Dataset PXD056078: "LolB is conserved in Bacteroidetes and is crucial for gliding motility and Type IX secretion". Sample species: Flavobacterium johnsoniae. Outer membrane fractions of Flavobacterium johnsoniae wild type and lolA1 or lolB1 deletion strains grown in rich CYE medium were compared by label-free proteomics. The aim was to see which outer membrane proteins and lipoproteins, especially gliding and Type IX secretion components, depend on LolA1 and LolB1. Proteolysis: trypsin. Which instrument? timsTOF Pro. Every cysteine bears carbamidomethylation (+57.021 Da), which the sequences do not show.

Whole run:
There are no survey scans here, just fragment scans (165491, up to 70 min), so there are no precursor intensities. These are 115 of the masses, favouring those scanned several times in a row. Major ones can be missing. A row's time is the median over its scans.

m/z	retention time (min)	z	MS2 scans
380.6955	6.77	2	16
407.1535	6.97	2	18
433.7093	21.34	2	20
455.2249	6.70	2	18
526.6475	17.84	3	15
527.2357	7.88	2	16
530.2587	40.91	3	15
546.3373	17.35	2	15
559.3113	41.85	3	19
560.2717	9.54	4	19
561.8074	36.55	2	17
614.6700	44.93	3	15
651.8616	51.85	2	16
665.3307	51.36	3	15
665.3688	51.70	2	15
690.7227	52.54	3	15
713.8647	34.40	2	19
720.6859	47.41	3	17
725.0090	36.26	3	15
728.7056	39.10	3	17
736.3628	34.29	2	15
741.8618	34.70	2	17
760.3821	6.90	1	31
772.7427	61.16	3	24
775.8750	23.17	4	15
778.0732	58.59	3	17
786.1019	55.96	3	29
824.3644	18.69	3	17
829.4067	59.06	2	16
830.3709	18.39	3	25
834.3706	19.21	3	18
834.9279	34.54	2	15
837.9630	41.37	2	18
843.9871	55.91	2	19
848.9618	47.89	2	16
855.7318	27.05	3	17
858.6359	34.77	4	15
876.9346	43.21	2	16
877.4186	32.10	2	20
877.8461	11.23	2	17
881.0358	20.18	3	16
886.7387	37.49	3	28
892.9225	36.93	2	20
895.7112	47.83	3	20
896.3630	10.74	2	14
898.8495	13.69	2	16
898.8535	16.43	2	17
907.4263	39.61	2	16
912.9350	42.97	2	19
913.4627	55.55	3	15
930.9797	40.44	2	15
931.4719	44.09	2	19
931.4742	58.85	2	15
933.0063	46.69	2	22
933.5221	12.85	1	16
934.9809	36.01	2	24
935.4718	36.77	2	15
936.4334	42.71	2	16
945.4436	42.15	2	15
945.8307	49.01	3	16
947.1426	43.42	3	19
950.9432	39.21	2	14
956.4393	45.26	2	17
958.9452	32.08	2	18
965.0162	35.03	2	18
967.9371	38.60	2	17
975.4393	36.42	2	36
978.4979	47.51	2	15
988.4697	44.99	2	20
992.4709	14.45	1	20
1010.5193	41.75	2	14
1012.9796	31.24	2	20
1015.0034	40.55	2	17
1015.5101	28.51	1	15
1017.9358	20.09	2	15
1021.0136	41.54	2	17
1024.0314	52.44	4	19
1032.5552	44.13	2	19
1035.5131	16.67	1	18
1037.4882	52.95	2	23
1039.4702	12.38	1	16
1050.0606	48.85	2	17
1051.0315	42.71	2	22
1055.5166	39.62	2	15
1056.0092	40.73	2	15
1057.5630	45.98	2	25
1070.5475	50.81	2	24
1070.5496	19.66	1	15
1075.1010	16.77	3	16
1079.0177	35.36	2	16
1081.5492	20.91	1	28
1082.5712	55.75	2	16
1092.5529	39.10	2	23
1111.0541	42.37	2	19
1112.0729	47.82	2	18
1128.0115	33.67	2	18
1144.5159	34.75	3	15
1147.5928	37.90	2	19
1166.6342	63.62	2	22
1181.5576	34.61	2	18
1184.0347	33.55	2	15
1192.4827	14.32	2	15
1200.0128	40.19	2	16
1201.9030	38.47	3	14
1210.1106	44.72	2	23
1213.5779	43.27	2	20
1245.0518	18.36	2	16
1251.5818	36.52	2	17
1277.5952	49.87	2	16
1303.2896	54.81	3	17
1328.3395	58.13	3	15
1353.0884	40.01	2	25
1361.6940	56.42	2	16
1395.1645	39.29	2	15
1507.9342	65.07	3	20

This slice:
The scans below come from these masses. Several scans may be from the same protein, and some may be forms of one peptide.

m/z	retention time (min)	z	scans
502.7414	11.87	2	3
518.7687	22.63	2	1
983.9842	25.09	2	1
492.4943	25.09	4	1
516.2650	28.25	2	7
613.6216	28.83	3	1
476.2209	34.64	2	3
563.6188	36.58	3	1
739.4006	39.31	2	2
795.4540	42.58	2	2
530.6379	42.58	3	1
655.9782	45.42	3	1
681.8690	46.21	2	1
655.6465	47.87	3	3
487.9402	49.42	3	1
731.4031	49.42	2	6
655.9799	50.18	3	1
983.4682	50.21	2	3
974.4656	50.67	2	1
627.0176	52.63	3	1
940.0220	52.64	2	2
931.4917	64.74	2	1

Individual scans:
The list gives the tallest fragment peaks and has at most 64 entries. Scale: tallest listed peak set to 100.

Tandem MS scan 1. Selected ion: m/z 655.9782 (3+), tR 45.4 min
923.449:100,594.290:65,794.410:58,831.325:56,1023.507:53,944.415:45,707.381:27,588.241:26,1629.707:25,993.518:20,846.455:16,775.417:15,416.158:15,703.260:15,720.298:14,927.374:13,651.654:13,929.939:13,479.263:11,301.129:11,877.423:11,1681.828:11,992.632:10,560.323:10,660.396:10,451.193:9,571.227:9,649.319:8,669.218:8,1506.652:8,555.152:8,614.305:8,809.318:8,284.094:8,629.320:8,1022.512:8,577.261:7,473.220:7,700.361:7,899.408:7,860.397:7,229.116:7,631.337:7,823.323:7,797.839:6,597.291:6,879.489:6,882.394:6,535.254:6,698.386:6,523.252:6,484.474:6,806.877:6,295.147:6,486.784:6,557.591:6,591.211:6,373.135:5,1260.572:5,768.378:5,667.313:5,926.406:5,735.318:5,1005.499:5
Peptide: NWDTADQLVESIN[Deamidated]GFQK
Confidence: very likely
Interpreted peaks:
- 301.129: b2
- 416.158: b3
- 479.263: y4
- 577.261: y5-NH3
- 588.241: b5
- 594.290: y5
- 703.260: b6
- 707.381: y6
- 794.410: y7
- 831.325: b7
- 923.449: y8
- 926.406: b8-H2O
- 927.374: b8-NH3
- 944.415: b8
- 1005.499: y9-NH3
- 1022.512: y9

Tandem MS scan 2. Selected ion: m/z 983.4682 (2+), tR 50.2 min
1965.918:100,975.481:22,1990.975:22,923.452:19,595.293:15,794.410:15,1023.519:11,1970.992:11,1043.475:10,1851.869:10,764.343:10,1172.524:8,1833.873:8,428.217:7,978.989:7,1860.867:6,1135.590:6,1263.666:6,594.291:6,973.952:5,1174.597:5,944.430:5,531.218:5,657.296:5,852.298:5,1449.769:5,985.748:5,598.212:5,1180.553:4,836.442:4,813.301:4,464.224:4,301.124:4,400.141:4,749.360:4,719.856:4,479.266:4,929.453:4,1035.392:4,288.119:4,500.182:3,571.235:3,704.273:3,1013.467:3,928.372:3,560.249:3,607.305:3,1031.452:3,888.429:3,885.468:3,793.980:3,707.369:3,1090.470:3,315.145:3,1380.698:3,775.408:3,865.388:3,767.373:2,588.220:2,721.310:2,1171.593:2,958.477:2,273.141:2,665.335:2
Same neutral mass as scan 1, in a different charge state, but 5 min later. Shared peaks include that scan's b2, y4, y5, y6, y7 and y8.
Peptide: NWDTADQLVESIN[Deamidated]GFQK
Confidence: very likely
Interpreted peaks:
- 288.119: internal DTA
- 301.124: b2
- 428.217: internal ADQL
- 479.266: y4
- 500.182: b4-NH3
- 594.291: y5
- 707.369: y6
- 767.373: y14-NH3^2
- 794.410: y7
- 813.301: b7-H2O
- 923.452: y8
- 1043.475: b9
- 1135.590: y10
- 1172.524: b10
- 1263.666: y11
- 1833.873: y16-H2O
- 1851.869: y16
- 1965.918: parent

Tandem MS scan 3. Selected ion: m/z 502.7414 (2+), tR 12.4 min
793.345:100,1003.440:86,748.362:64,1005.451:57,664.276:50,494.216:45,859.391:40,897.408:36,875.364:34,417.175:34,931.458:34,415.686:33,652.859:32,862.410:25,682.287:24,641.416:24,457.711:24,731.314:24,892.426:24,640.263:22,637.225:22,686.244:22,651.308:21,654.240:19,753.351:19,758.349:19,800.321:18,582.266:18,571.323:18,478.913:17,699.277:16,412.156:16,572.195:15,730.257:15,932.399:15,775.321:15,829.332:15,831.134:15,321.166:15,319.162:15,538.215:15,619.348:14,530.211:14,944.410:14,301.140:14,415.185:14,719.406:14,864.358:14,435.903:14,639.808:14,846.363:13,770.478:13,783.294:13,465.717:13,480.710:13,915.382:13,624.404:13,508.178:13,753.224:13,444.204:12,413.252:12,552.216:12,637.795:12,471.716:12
Peptide: AANPNNFEK
Confidence: very likely
Interpreted peaks:
- 582.266: b6
- 651.308: y5
- 748.362: y6
- 862.410: y7

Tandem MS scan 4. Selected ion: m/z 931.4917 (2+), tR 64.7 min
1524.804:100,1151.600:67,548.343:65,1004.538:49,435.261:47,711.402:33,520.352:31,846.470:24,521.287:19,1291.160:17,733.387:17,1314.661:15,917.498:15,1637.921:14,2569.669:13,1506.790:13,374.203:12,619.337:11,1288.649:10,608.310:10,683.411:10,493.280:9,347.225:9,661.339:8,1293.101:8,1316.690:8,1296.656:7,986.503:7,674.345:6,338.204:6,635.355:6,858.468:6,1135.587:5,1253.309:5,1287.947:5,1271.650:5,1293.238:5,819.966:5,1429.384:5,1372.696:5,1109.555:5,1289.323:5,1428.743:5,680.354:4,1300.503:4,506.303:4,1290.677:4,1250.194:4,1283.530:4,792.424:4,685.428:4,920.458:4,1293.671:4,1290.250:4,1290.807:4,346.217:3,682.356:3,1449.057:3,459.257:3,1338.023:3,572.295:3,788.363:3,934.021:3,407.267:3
Peptide: [Gln->pyro-Glu]-QILPLYFSALNNASISK
Confidence: very likely
Interpreted peaks:
- 338.204: b3
- 347.225: y3
- 374.203: internal PLY
- 435.261: b4
- 459.257: y9^2
- 548.343: b5
- 619.337: y6
- 683.411: a6
- 711.402: b6
- 733.387: y7
- 846.470: y8
- 858.468: b7
- 917.498: y9
- 1004.538: y10
- 1151.600: y11
- 1296.656: y12-H2O
- 1314.661: y12
- 1428.743: b13
- 1506.790: y14-H2O
- 1524.804: y14
- 1637.921: y15

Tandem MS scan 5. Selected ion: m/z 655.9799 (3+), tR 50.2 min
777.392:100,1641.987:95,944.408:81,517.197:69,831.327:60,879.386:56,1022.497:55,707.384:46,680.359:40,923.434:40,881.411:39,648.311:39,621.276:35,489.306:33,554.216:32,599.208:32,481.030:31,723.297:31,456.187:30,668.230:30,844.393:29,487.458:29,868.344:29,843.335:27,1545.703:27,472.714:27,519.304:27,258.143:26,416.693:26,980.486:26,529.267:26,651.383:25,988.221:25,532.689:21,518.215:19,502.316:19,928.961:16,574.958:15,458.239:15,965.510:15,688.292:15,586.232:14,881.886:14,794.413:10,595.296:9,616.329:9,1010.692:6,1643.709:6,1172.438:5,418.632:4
The same neutral mass as scan 2, in a different charge state and at about the same time. Recurring here: that scan's y6, y7 and y8.
Peptide: NWDTADQLVESIN[Deamidated]GFQK
Confidence: likely
Alternative assignments: NWDTADQLVESINGFQ[Deamidated]K [long shot]
The fragments leave the site open.
Interpreted peaks, taking the likeliest candidate:
- 258.143: y2-NH3
- 517.197: b4
- 707.384: y6
- 777.392: y7-NH3
- 794.413: y7
- 831.327: b7
- 923.434: y8
- 944.408: b8
- 1022.497: y9

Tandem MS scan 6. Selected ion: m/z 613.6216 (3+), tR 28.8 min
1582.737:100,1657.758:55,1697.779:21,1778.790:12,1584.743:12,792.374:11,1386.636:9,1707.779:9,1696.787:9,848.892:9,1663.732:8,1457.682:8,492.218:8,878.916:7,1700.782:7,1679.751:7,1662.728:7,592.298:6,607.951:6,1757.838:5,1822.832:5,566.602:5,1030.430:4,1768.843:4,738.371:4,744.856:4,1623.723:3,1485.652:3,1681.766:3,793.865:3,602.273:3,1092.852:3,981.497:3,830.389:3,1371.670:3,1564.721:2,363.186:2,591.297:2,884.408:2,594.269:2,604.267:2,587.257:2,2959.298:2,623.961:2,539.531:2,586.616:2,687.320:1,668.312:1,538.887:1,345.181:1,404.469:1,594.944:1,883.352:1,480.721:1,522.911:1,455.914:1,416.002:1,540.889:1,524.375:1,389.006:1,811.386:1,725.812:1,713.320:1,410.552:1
Peptide: AANPNNFEKDFVETDK
Confidence: near certain
Interpreted peaks:
- 345.181: y3-H2O
- 363.186: y3
- 591.297: y5
- 607.951: parent-NH3^3
- 738.371: y6
- 848.892: y14^2
- 884.408: y15^2
- 981.497: y8
- 1371.670: y11
- 1564.721: y13-H2O
- 1582.737: y13
- 1679.751: y14-NH3
- 1696.787: y14

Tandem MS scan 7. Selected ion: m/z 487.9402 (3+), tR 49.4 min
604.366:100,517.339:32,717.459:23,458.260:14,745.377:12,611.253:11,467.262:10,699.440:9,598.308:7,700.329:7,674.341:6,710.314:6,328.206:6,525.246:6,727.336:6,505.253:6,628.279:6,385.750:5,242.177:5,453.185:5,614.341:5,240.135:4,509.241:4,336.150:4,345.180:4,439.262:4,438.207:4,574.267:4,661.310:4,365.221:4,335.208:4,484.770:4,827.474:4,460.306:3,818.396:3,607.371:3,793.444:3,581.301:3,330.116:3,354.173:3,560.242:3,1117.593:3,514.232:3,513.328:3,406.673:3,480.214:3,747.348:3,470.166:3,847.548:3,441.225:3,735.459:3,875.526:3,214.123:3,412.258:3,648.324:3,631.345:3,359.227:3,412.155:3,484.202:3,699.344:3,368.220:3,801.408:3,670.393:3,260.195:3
Peptide: VNLMESALSGSILK
Confidence: very likely
Interpreted peaks:
- 260.195: y2
- 359.227: y7^2
- 441.225: b4-NH3
- 460.306: y4
- 517.339: y5
- 604.366: y6
- 699.440: y7-H2O
- 717.459: y7
- 727.336: b7-H2O
- 875.526: y9
- 1117.593: y11-H2O

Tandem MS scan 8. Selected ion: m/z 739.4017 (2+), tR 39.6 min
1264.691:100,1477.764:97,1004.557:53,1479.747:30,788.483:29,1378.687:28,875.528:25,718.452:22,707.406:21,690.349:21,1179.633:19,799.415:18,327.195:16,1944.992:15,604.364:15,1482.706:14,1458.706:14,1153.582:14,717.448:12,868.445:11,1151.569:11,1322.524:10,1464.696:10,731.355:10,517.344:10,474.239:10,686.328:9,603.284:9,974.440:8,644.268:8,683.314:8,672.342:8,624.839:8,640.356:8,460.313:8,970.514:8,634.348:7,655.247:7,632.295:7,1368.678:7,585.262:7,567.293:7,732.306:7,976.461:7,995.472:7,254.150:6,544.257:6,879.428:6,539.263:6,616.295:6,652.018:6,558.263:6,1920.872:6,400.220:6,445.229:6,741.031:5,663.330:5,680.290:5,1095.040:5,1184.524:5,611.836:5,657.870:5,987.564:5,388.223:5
Against scan 7, the neutral mass is about 15.99 Da heavier. Shared peaks include that scan's y4, y5, y6, y7 and y9.
Peptide: VNLM[Oxidation]ESALSGSILK
Confidence: near certain
Interpreted peaks:
- 460.313: y4
- 474.239: b4
- 517.344: y5
- 567.293: y11-H2O^2
- 585.262: b5-H2O
- 603.284: b5
- 604.364: y6
- 707.406: parent-CH4SO^2
- 717.448: y7
- 788.483: y8
- 875.528: y9
- 1004.557: y10
- 1264.691: y12

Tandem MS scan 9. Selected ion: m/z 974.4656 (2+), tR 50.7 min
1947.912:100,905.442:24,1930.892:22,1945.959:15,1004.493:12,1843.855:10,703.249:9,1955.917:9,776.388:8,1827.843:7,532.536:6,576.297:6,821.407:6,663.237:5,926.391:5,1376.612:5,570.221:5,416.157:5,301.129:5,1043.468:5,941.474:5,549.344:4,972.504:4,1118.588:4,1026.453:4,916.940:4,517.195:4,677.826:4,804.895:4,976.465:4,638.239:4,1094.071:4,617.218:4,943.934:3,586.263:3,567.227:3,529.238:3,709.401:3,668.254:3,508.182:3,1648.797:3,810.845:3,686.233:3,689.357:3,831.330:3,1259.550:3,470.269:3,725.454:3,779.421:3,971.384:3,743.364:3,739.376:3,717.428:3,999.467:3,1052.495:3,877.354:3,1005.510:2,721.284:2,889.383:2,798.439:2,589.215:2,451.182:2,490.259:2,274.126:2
Peptide: NWDTADQLVESIN[Ammonia-loss]GFQK
Confidence: toss-up
Alternative assignments: NWDTADQLVESINGFQ[Ammonia-loss]K [long shot]
The fragments leave the site open.
Interpreted peaks, taking the likeliest candidate:
- 301.129: b2
- 416.157: b3
- 517.195: b4
- 570.221: b5-H2O
- 686.233: b6-NH3
- 689.357: y6
- 776.388: y7
- 831.330: b7
- 905.442: y8
- 926.391: b8-H2O
- 1004.493: y9
- 1026.453: b9-NH3
- 1043.468: b9
- 1259.550: b11

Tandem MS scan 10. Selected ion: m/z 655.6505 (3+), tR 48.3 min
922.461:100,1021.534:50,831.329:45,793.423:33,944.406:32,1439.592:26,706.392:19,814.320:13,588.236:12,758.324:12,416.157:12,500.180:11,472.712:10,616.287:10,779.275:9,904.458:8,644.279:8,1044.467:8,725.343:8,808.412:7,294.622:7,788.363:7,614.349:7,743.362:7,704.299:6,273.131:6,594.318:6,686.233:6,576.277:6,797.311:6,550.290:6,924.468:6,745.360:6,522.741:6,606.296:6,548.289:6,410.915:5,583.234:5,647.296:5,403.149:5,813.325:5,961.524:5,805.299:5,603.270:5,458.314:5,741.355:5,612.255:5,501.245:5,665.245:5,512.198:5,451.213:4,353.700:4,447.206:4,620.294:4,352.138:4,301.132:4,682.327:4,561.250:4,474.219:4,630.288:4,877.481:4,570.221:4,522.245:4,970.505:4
Against scan 1, the neutral mass is about 0.98 Da lighter. The peaks in common include scan 1's b2, b3, b5, b7 and b8. Moved by the same mass: that scan's y6 to 706.392, y7 to 793.423, y8 to 922.461, y9 to 1021.534.
Peptide: NWDTADQLVESINGFQK
Confidence: near certain
Interpreted peaks:
- 273.131: a2
- 301.132: b2
- 353.700: y6^2
- 403.149: internal DTAD
- 416.157: b3
- 500.180: b4-NH3
- 570.221: b5-H2O
- 576.277: y5-NH3
- 588.236: b5
- 686.233: b6-NH3
- 706.392: y6
- 793.423: y7
- 813.325: b7-H2O
- 831.329: b7
- 904.458: y8-H2O
- 922.461: y8
- 944.406: b8
- 1021.534: y9

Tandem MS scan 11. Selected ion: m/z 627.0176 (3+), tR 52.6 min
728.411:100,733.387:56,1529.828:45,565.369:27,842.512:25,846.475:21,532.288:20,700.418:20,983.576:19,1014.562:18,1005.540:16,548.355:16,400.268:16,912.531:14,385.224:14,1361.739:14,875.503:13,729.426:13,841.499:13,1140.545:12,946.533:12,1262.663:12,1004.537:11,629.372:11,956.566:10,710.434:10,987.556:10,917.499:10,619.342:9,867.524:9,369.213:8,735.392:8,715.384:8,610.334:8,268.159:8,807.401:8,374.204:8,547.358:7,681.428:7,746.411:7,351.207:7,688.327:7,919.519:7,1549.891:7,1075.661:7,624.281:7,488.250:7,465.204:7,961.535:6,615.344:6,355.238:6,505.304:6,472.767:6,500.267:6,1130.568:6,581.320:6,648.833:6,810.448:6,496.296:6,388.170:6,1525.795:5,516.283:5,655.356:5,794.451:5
Against scan 4, the neutral mass is about 17.06 Da heavier. Shared peaks include that scan's y6, y7, y8, y9 and y10.
Peptide: QILPLYFSALNNASISK
Confidence: near certain
Interpreted peaks:
- 355.238: b3
- 505.304: y5
- 547.358: b5-H2O
- 548.355: b5-NH3
- 565.369: b5
- 619.342: y6
- 648.833: y12-H2O^2
- 710.434: b6-H2O
- 715.384: y7-H2O
- 733.387: y7
- 810.448: y15-H2O^2
- 846.475: y8
- 875.503: b7
- 917.499: y9
- 1004.537: y10

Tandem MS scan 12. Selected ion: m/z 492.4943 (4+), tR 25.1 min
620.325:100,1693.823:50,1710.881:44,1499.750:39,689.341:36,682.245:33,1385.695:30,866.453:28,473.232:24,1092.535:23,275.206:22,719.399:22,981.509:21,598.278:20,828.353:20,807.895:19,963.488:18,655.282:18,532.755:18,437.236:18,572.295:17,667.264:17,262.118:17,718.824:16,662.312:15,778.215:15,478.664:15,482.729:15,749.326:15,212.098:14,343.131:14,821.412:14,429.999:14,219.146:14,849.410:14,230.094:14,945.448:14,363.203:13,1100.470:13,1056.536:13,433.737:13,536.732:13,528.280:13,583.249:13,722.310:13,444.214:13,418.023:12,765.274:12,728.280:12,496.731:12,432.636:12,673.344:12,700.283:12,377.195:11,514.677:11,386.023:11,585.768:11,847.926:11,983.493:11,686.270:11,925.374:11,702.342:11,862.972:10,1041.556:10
Peptide: AANPNNFEKDFVETDKK
Confidence: very likely
Interpreted peaks:
- 275.206: y2
- 433.737: y7^2
- 482.729: y8-NH3^2
- 620.325: y5
- 719.399: y6
- 866.453: y7
- 963.488: y8-H2O
- 1385.695: y11
- 1499.750: y12
- 1693.823: y14-NH3

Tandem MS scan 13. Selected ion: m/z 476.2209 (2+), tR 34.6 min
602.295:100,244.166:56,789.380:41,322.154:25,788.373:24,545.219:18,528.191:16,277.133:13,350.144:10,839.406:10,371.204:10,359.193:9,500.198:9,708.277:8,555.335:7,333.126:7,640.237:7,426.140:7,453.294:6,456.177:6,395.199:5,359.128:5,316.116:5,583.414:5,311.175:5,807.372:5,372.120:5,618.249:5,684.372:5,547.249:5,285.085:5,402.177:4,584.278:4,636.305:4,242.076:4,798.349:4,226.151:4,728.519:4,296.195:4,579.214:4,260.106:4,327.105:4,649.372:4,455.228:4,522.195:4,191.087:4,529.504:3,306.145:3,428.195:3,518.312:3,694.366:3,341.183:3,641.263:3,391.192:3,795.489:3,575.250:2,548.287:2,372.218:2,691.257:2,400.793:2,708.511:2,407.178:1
Peptide: YWGWDPK
Confidence: near certain
Interpreted peaks:
- 244.166: y2
- 322.154: a2
- 341.183: y3-H2O
- 359.193: y3
- 545.219: internal WGWD
- 584.278: y5-H2O
- 602.295: y5
- 708.277: b5
- 788.373: y6

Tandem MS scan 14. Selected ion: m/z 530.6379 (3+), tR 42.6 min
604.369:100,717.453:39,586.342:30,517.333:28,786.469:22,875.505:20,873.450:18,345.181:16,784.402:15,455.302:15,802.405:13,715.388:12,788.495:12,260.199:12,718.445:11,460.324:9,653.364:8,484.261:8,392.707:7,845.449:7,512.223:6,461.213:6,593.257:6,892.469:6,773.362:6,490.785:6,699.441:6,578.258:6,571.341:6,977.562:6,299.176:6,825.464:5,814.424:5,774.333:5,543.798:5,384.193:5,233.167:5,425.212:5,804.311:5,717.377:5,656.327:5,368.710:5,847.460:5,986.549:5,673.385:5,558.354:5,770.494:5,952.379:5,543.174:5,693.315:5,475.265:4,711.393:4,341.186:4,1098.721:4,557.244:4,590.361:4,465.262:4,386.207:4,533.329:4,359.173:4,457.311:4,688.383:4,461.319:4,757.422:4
Compared with scan 7, this peptide measures about 128.09 Da heavier. Shared peaks include scan 7's y2, y5, y6 and y7.
Peptide: KVNLMESALSGSILK
Confidence: near certain
Interpreted peaks:
- 260.199: y2
- 345.181: internal LSGS
- 392.707: b7-H2O^2
- 455.302: b4
- 460.324: y4
- 517.333: y5
- 586.342: b5
- 604.369: y6
- 699.441: y7-H2O
- 715.388: b6
- 717.453: y7
- 770.494: y8-H2O
- 784.402: b7-H2O
- 788.495: y8
- 802.405: b7
- 873.450: b8
- 875.505: y9
- 986.549: b9

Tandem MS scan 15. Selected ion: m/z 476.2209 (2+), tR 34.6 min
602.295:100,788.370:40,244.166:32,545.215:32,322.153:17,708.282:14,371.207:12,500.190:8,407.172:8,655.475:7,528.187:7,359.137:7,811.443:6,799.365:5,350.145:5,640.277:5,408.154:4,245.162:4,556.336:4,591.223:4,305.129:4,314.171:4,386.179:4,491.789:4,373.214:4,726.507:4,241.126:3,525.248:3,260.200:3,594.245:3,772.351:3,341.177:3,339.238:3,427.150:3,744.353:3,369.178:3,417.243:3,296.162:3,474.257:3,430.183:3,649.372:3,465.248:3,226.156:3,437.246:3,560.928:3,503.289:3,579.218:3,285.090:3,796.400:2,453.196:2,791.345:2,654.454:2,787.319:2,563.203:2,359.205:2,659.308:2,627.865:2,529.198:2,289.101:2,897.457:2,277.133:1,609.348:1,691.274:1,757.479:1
The same precursor as scan 13 and at about the same time. Shared peaks include scan 13's b5, y2, y5 and y6.
Peptide: YWGWDPK
Confidence: very likely
Interpreted peaks:
- 226.156: y2-H2O
- 244.166: y2
- 322.153: a2
- 341.177: y3-H2O
- 350.145: b2
- 359.137: internal GWD
- 386.179: y6-NH3^2
- 407.172: b3
- 545.215: internal WGWD
- 602.295: y5
- 708.282: b5
- 787.319: b6-H2O
- 788.370: y6

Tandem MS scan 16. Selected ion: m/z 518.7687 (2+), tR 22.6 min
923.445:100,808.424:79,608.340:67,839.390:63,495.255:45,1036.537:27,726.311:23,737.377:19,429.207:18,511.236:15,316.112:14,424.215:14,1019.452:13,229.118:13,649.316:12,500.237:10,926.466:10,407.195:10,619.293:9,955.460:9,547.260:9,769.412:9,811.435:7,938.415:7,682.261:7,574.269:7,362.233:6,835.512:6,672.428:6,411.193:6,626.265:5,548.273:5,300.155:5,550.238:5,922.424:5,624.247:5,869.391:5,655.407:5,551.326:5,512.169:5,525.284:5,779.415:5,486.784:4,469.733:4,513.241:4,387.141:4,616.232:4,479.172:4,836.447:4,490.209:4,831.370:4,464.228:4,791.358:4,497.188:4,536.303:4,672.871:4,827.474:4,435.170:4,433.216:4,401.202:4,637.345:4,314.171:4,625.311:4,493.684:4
Peptide: IDAEIAYNK
Confidence: near certain
Interpreted peaks:
- 229.118: b2
- 300.155: b3
- 314.171: internal AEI
- 316.112: internal DAE
- 407.195: y3-NH3
- 424.215: y3
- 495.255: y4
- 608.340: y5
- 737.377: y6
- 808.424: y7
- 923.445: y8

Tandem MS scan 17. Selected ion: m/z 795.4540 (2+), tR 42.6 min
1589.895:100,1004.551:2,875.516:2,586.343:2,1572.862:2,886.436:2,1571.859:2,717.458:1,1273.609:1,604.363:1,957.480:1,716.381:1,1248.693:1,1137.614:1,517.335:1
The same neutral mass as scan 14, in a different charge state and at about the same time. Shared peaks include scan 14's b5, y5, y6, y7 and y9.
Peptide: KVNLMESALSGSILK
Confidence: very likely
Interpreted peaks:
- 517.335: y5
- 586.343: b5
- 604.363: y6
- 717.458: y7
- 875.516: y9
- 1004.551: y10
- 1248.693: y12
- 1589.895: parent

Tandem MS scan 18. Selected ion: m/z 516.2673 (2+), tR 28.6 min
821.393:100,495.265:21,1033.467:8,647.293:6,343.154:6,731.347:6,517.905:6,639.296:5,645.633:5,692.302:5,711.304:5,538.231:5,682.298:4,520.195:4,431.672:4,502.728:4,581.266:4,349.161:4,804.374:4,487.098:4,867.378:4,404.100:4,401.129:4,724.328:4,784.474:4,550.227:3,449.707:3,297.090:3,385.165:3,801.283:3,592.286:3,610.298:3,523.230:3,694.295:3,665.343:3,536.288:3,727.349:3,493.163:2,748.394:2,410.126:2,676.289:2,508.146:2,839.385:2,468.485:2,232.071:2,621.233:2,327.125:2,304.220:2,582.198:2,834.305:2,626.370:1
Peptide: PIPNDPNHK
Confidence: very likely
Interpreted peaks:
- 349.161: internal PNH
- 495.265: y4
- 592.286: y5-H2O
- 610.298: y5
- 724.328: y6
- 731.347: b7-NH3
- 804.374: y7-NH3
- 821.393: y7

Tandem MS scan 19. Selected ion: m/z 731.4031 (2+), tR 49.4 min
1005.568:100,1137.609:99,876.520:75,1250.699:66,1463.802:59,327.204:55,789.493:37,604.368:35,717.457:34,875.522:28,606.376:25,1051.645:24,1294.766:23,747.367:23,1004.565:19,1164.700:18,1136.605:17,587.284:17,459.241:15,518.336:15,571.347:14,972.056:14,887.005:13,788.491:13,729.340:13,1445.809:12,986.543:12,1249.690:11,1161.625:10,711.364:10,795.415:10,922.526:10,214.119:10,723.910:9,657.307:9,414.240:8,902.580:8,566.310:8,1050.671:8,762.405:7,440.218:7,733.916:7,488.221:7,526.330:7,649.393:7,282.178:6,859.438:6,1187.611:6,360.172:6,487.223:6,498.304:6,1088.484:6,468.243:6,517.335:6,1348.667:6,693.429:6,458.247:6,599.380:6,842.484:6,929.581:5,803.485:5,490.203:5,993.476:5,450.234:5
The same neutral mass as scan 7, in a different charge state and at about the same time. Shared peaks include scan 7's y5, y6, y7 and y9.
Peptide: VNLMESALSGSILK
Confidence: near certain
Interpreted peaks:
- 214.119: b2
- 327.204: b3
- 458.247: b4
- 488.221: internal NLME
- 517.335: y5
- 587.284: b5
- 604.368: y6
- 717.457: y7
- 788.491: y8
- 875.522: y9
- 1004.565: y10

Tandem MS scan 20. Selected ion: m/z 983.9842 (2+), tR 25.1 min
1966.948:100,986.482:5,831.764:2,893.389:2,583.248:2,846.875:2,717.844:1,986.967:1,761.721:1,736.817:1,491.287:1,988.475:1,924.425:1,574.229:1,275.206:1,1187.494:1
Peptide: AANPNNFEKDFVETDKK
Confidence: toss-up
Interpreted peaks:
- 275.206: y2
- 491.287: y4
- 846.875: b15^2
- 986.482: b9
- 1966.948: parent

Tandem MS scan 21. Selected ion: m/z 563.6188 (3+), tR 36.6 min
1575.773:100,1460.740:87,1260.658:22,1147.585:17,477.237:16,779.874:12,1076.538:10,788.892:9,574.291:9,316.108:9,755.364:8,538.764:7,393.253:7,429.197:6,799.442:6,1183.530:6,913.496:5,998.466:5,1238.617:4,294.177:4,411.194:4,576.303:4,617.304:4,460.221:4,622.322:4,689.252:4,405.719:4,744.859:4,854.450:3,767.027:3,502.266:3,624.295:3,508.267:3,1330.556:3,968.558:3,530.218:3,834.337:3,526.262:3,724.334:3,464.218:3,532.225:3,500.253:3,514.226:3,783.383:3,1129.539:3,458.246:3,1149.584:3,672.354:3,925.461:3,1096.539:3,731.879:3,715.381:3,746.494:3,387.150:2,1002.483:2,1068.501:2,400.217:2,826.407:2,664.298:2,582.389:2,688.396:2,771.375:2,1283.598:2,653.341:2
Against scan 16, the neutral mass is about 652.31 Da heavier. Moved by the same mass: scan 16's y3 to 1076.538 (y8 here), y4 to 1147.585 (y9 here), y5 to 1260.658 (y10 here), y7 to 1460.740 (y12 here), y8 to 1575.773 (y13 here).
Peptide: IDAEIAYNKYDVFK
Confidence: near certain
Interpreted peaks:
- 294.177: y2
- 393.253: y3
- 400.217: y6^2
- 411.194: b4-H2O
- 429.197: b4
- 508.267: y4
- 538.764: y8^2
- 574.291: y9^2
- 622.322: y10-NH3^2
- 653.341: y5-H2O
- 779.874: y13-NH3^2
- 799.442: y6
- 913.496: y7
- 1076.538: y8
- 1147.585: y9
- 1260.658: y10
- 1460.740: y12
- 1575.773: y13

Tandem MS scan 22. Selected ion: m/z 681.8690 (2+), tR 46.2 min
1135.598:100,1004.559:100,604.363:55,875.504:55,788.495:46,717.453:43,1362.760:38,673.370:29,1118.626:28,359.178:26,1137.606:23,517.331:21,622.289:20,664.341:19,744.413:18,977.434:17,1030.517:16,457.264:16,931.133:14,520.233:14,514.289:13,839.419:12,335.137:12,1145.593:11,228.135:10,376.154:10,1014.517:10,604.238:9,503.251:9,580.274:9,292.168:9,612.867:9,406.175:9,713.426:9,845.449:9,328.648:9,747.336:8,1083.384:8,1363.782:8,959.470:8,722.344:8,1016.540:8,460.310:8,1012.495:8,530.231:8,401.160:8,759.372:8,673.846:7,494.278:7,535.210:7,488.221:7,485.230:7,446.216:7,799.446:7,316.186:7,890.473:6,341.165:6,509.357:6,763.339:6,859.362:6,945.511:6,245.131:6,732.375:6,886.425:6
Against scan 19, this peptide measures about 99.07 Da lighter. Shared peaks include scan 19's y5, y6, y7, y8, y9 and y10. Shifted by that mass: that scan's b3 to 228.135 (b2 here), b4 to 359.178 (b3 here), b5 to 488.221 (b4 here).
Peptide: NLMESALSGSILK
Confidence: near certain
Interpreted peaks:
- 228.135: b2
- 245.131: internal LM
- 341.165: b3-H2O
- 359.178: b3
- 460.310: y4
- 488.221: b4
- 494.278: y10-NH3^2
- 517.331: y5
- 604.363: y6
- 717.453: y7
- 759.372: b7
- 788.495: y8
- 875.504: y9
- 1004.559: y10
- 1135.598: y11

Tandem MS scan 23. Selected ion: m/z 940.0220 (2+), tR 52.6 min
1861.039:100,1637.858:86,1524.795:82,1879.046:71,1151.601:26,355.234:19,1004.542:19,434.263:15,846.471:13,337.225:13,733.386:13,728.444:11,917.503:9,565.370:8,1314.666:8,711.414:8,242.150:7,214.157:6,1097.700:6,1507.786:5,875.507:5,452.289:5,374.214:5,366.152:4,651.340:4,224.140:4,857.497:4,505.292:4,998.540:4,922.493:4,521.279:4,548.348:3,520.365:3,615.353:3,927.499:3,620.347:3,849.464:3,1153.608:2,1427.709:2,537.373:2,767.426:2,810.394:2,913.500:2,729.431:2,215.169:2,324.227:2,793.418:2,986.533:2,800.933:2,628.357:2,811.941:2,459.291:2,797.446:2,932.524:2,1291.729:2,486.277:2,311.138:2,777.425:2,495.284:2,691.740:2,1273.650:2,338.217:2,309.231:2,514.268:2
Same neutral mass as scan 11, at another charge and at about the same time. The peaks in common include that scan's b3, b5, b7, y5, y7, y8, y9 and y10.
Peptide: QILPLYFSALNNASISK
Confidence: near certain
Interpreted peaks:
- 214.157: a2
- 224.140: b2-H2O
- 242.150: b2
- 311.138: internal YF
- 324.227: internal ILP
- 337.225: b3-H2O
- 355.234: b3
- 434.263: y4
- 452.289: b4
- 505.292: y5
- 521.279: internal PLYF
- 537.373: a5
- 548.348: b5-NH3
- 565.370: b5
- 711.414: b6-NH3
- 728.444: b6
- 733.386: y7
- 846.471: y8
- 857.497: b7-H2O
- 875.507: b7
- 917.503: y9
- 986.533: y10-H2O
- 1004.542: y10
- 1151.601: y11
- 1314.666: y12
- 1507.786: y14-NH3
- 1524.795: y14
- 1637.858: y15

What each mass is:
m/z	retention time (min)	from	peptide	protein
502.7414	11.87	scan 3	AANPNNFEK	Cytochrome c assembly protein (A5FFP0)
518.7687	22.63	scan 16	IDAEIAYNK	Cytochrome c assembly protein (A5FFP0)
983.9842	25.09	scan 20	AANPNNFEKDFVETDKK (uncertain)	Cytochrome c assembly protein (A5FFP0), if the peptide is right
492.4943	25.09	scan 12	AANPNNFEKDFVETDKK	Cytochrome c assembly protein (A5FFP0)
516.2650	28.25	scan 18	PIPNDPNHK	Cytochrome c assembly protein (A5FFP0)
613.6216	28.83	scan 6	AANPNNFEKDFVETDK	Cytochrome c assembly protein (A5FFP0)
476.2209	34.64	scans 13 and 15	YWGWDPK	Cytochrome c assembly protein (A5FFP0)
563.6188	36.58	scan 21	IDAEIAYNKYDVFK	Cytochrome c assembly protein (A5FFP0)
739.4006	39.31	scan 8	VNLM[Oxidation]ESALSGSILK	Cytochrome c assembly protein (A5FFP0)
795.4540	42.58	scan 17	KVNLMESALSGSILK	Cytochrome c assembly protein (A5FFP0)
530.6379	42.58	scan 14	KVNLMESALSGSILK	Cytochrome c assembly protein (A5FFP0)
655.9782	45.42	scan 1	NWDTADQLVESIN[Deamidated]GFQK	Cytochrome c assembly protein (A5FFP0)
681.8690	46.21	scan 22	NLMESALSGSILK	Cytochrome c assembly protein (A5FFP0)
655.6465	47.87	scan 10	NWDTADQLVESINGFQK	Cytochrome c assembly protein (A5FFP0)
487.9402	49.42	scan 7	VNLMESALSGSILK	Cytochrome c assembly protein (A5FFP0)
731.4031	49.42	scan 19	VNLMESALSGSILK	Cytochrome c assembly protein (A5FFP0)
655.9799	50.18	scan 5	NWDTADQLVESIN[Deamidated]GFQK (uncertain)	Cytochrome c assembly protein (A5FFP0), if the peptide is right
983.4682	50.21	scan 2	NWDTADQLVESIN[Deamidated]GFQK	Cytochrome c assembly protein (A5FFP0)
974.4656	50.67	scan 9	NWDTADQLVESIN[Ammonia-loss]GFQK (only a guess)	Cytochrome c assembly protein (A5FFP0), if the peptide is right
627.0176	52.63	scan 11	QILPLYFSALNNASISK	Cytochrome c assembly protein (A5FFP0)
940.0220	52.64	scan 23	QILPLYFSALNNASISK	Cytochrome c assembly protein (A5FFP0)
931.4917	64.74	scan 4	[Gln->pyro-Glu]-QILPLYFSALNNASISK	Cytochrome c assembly protein (A5FFP0)

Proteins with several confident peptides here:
- Scans 1, 2, 3, 4, 6, 7, 8, 10, 11, 12, 13, 14, 15, 16, 17, 18, 19, 21, 22 and 23: 12 peptides of Cytochrome c assembly protein (Fjoh_2951, A5FFP0). These scans cover residues 648-678, 681-689, 711-744, 757-770 and 975-981 of its 1074 residues. Scans 5, 9 and 20 may belong here too.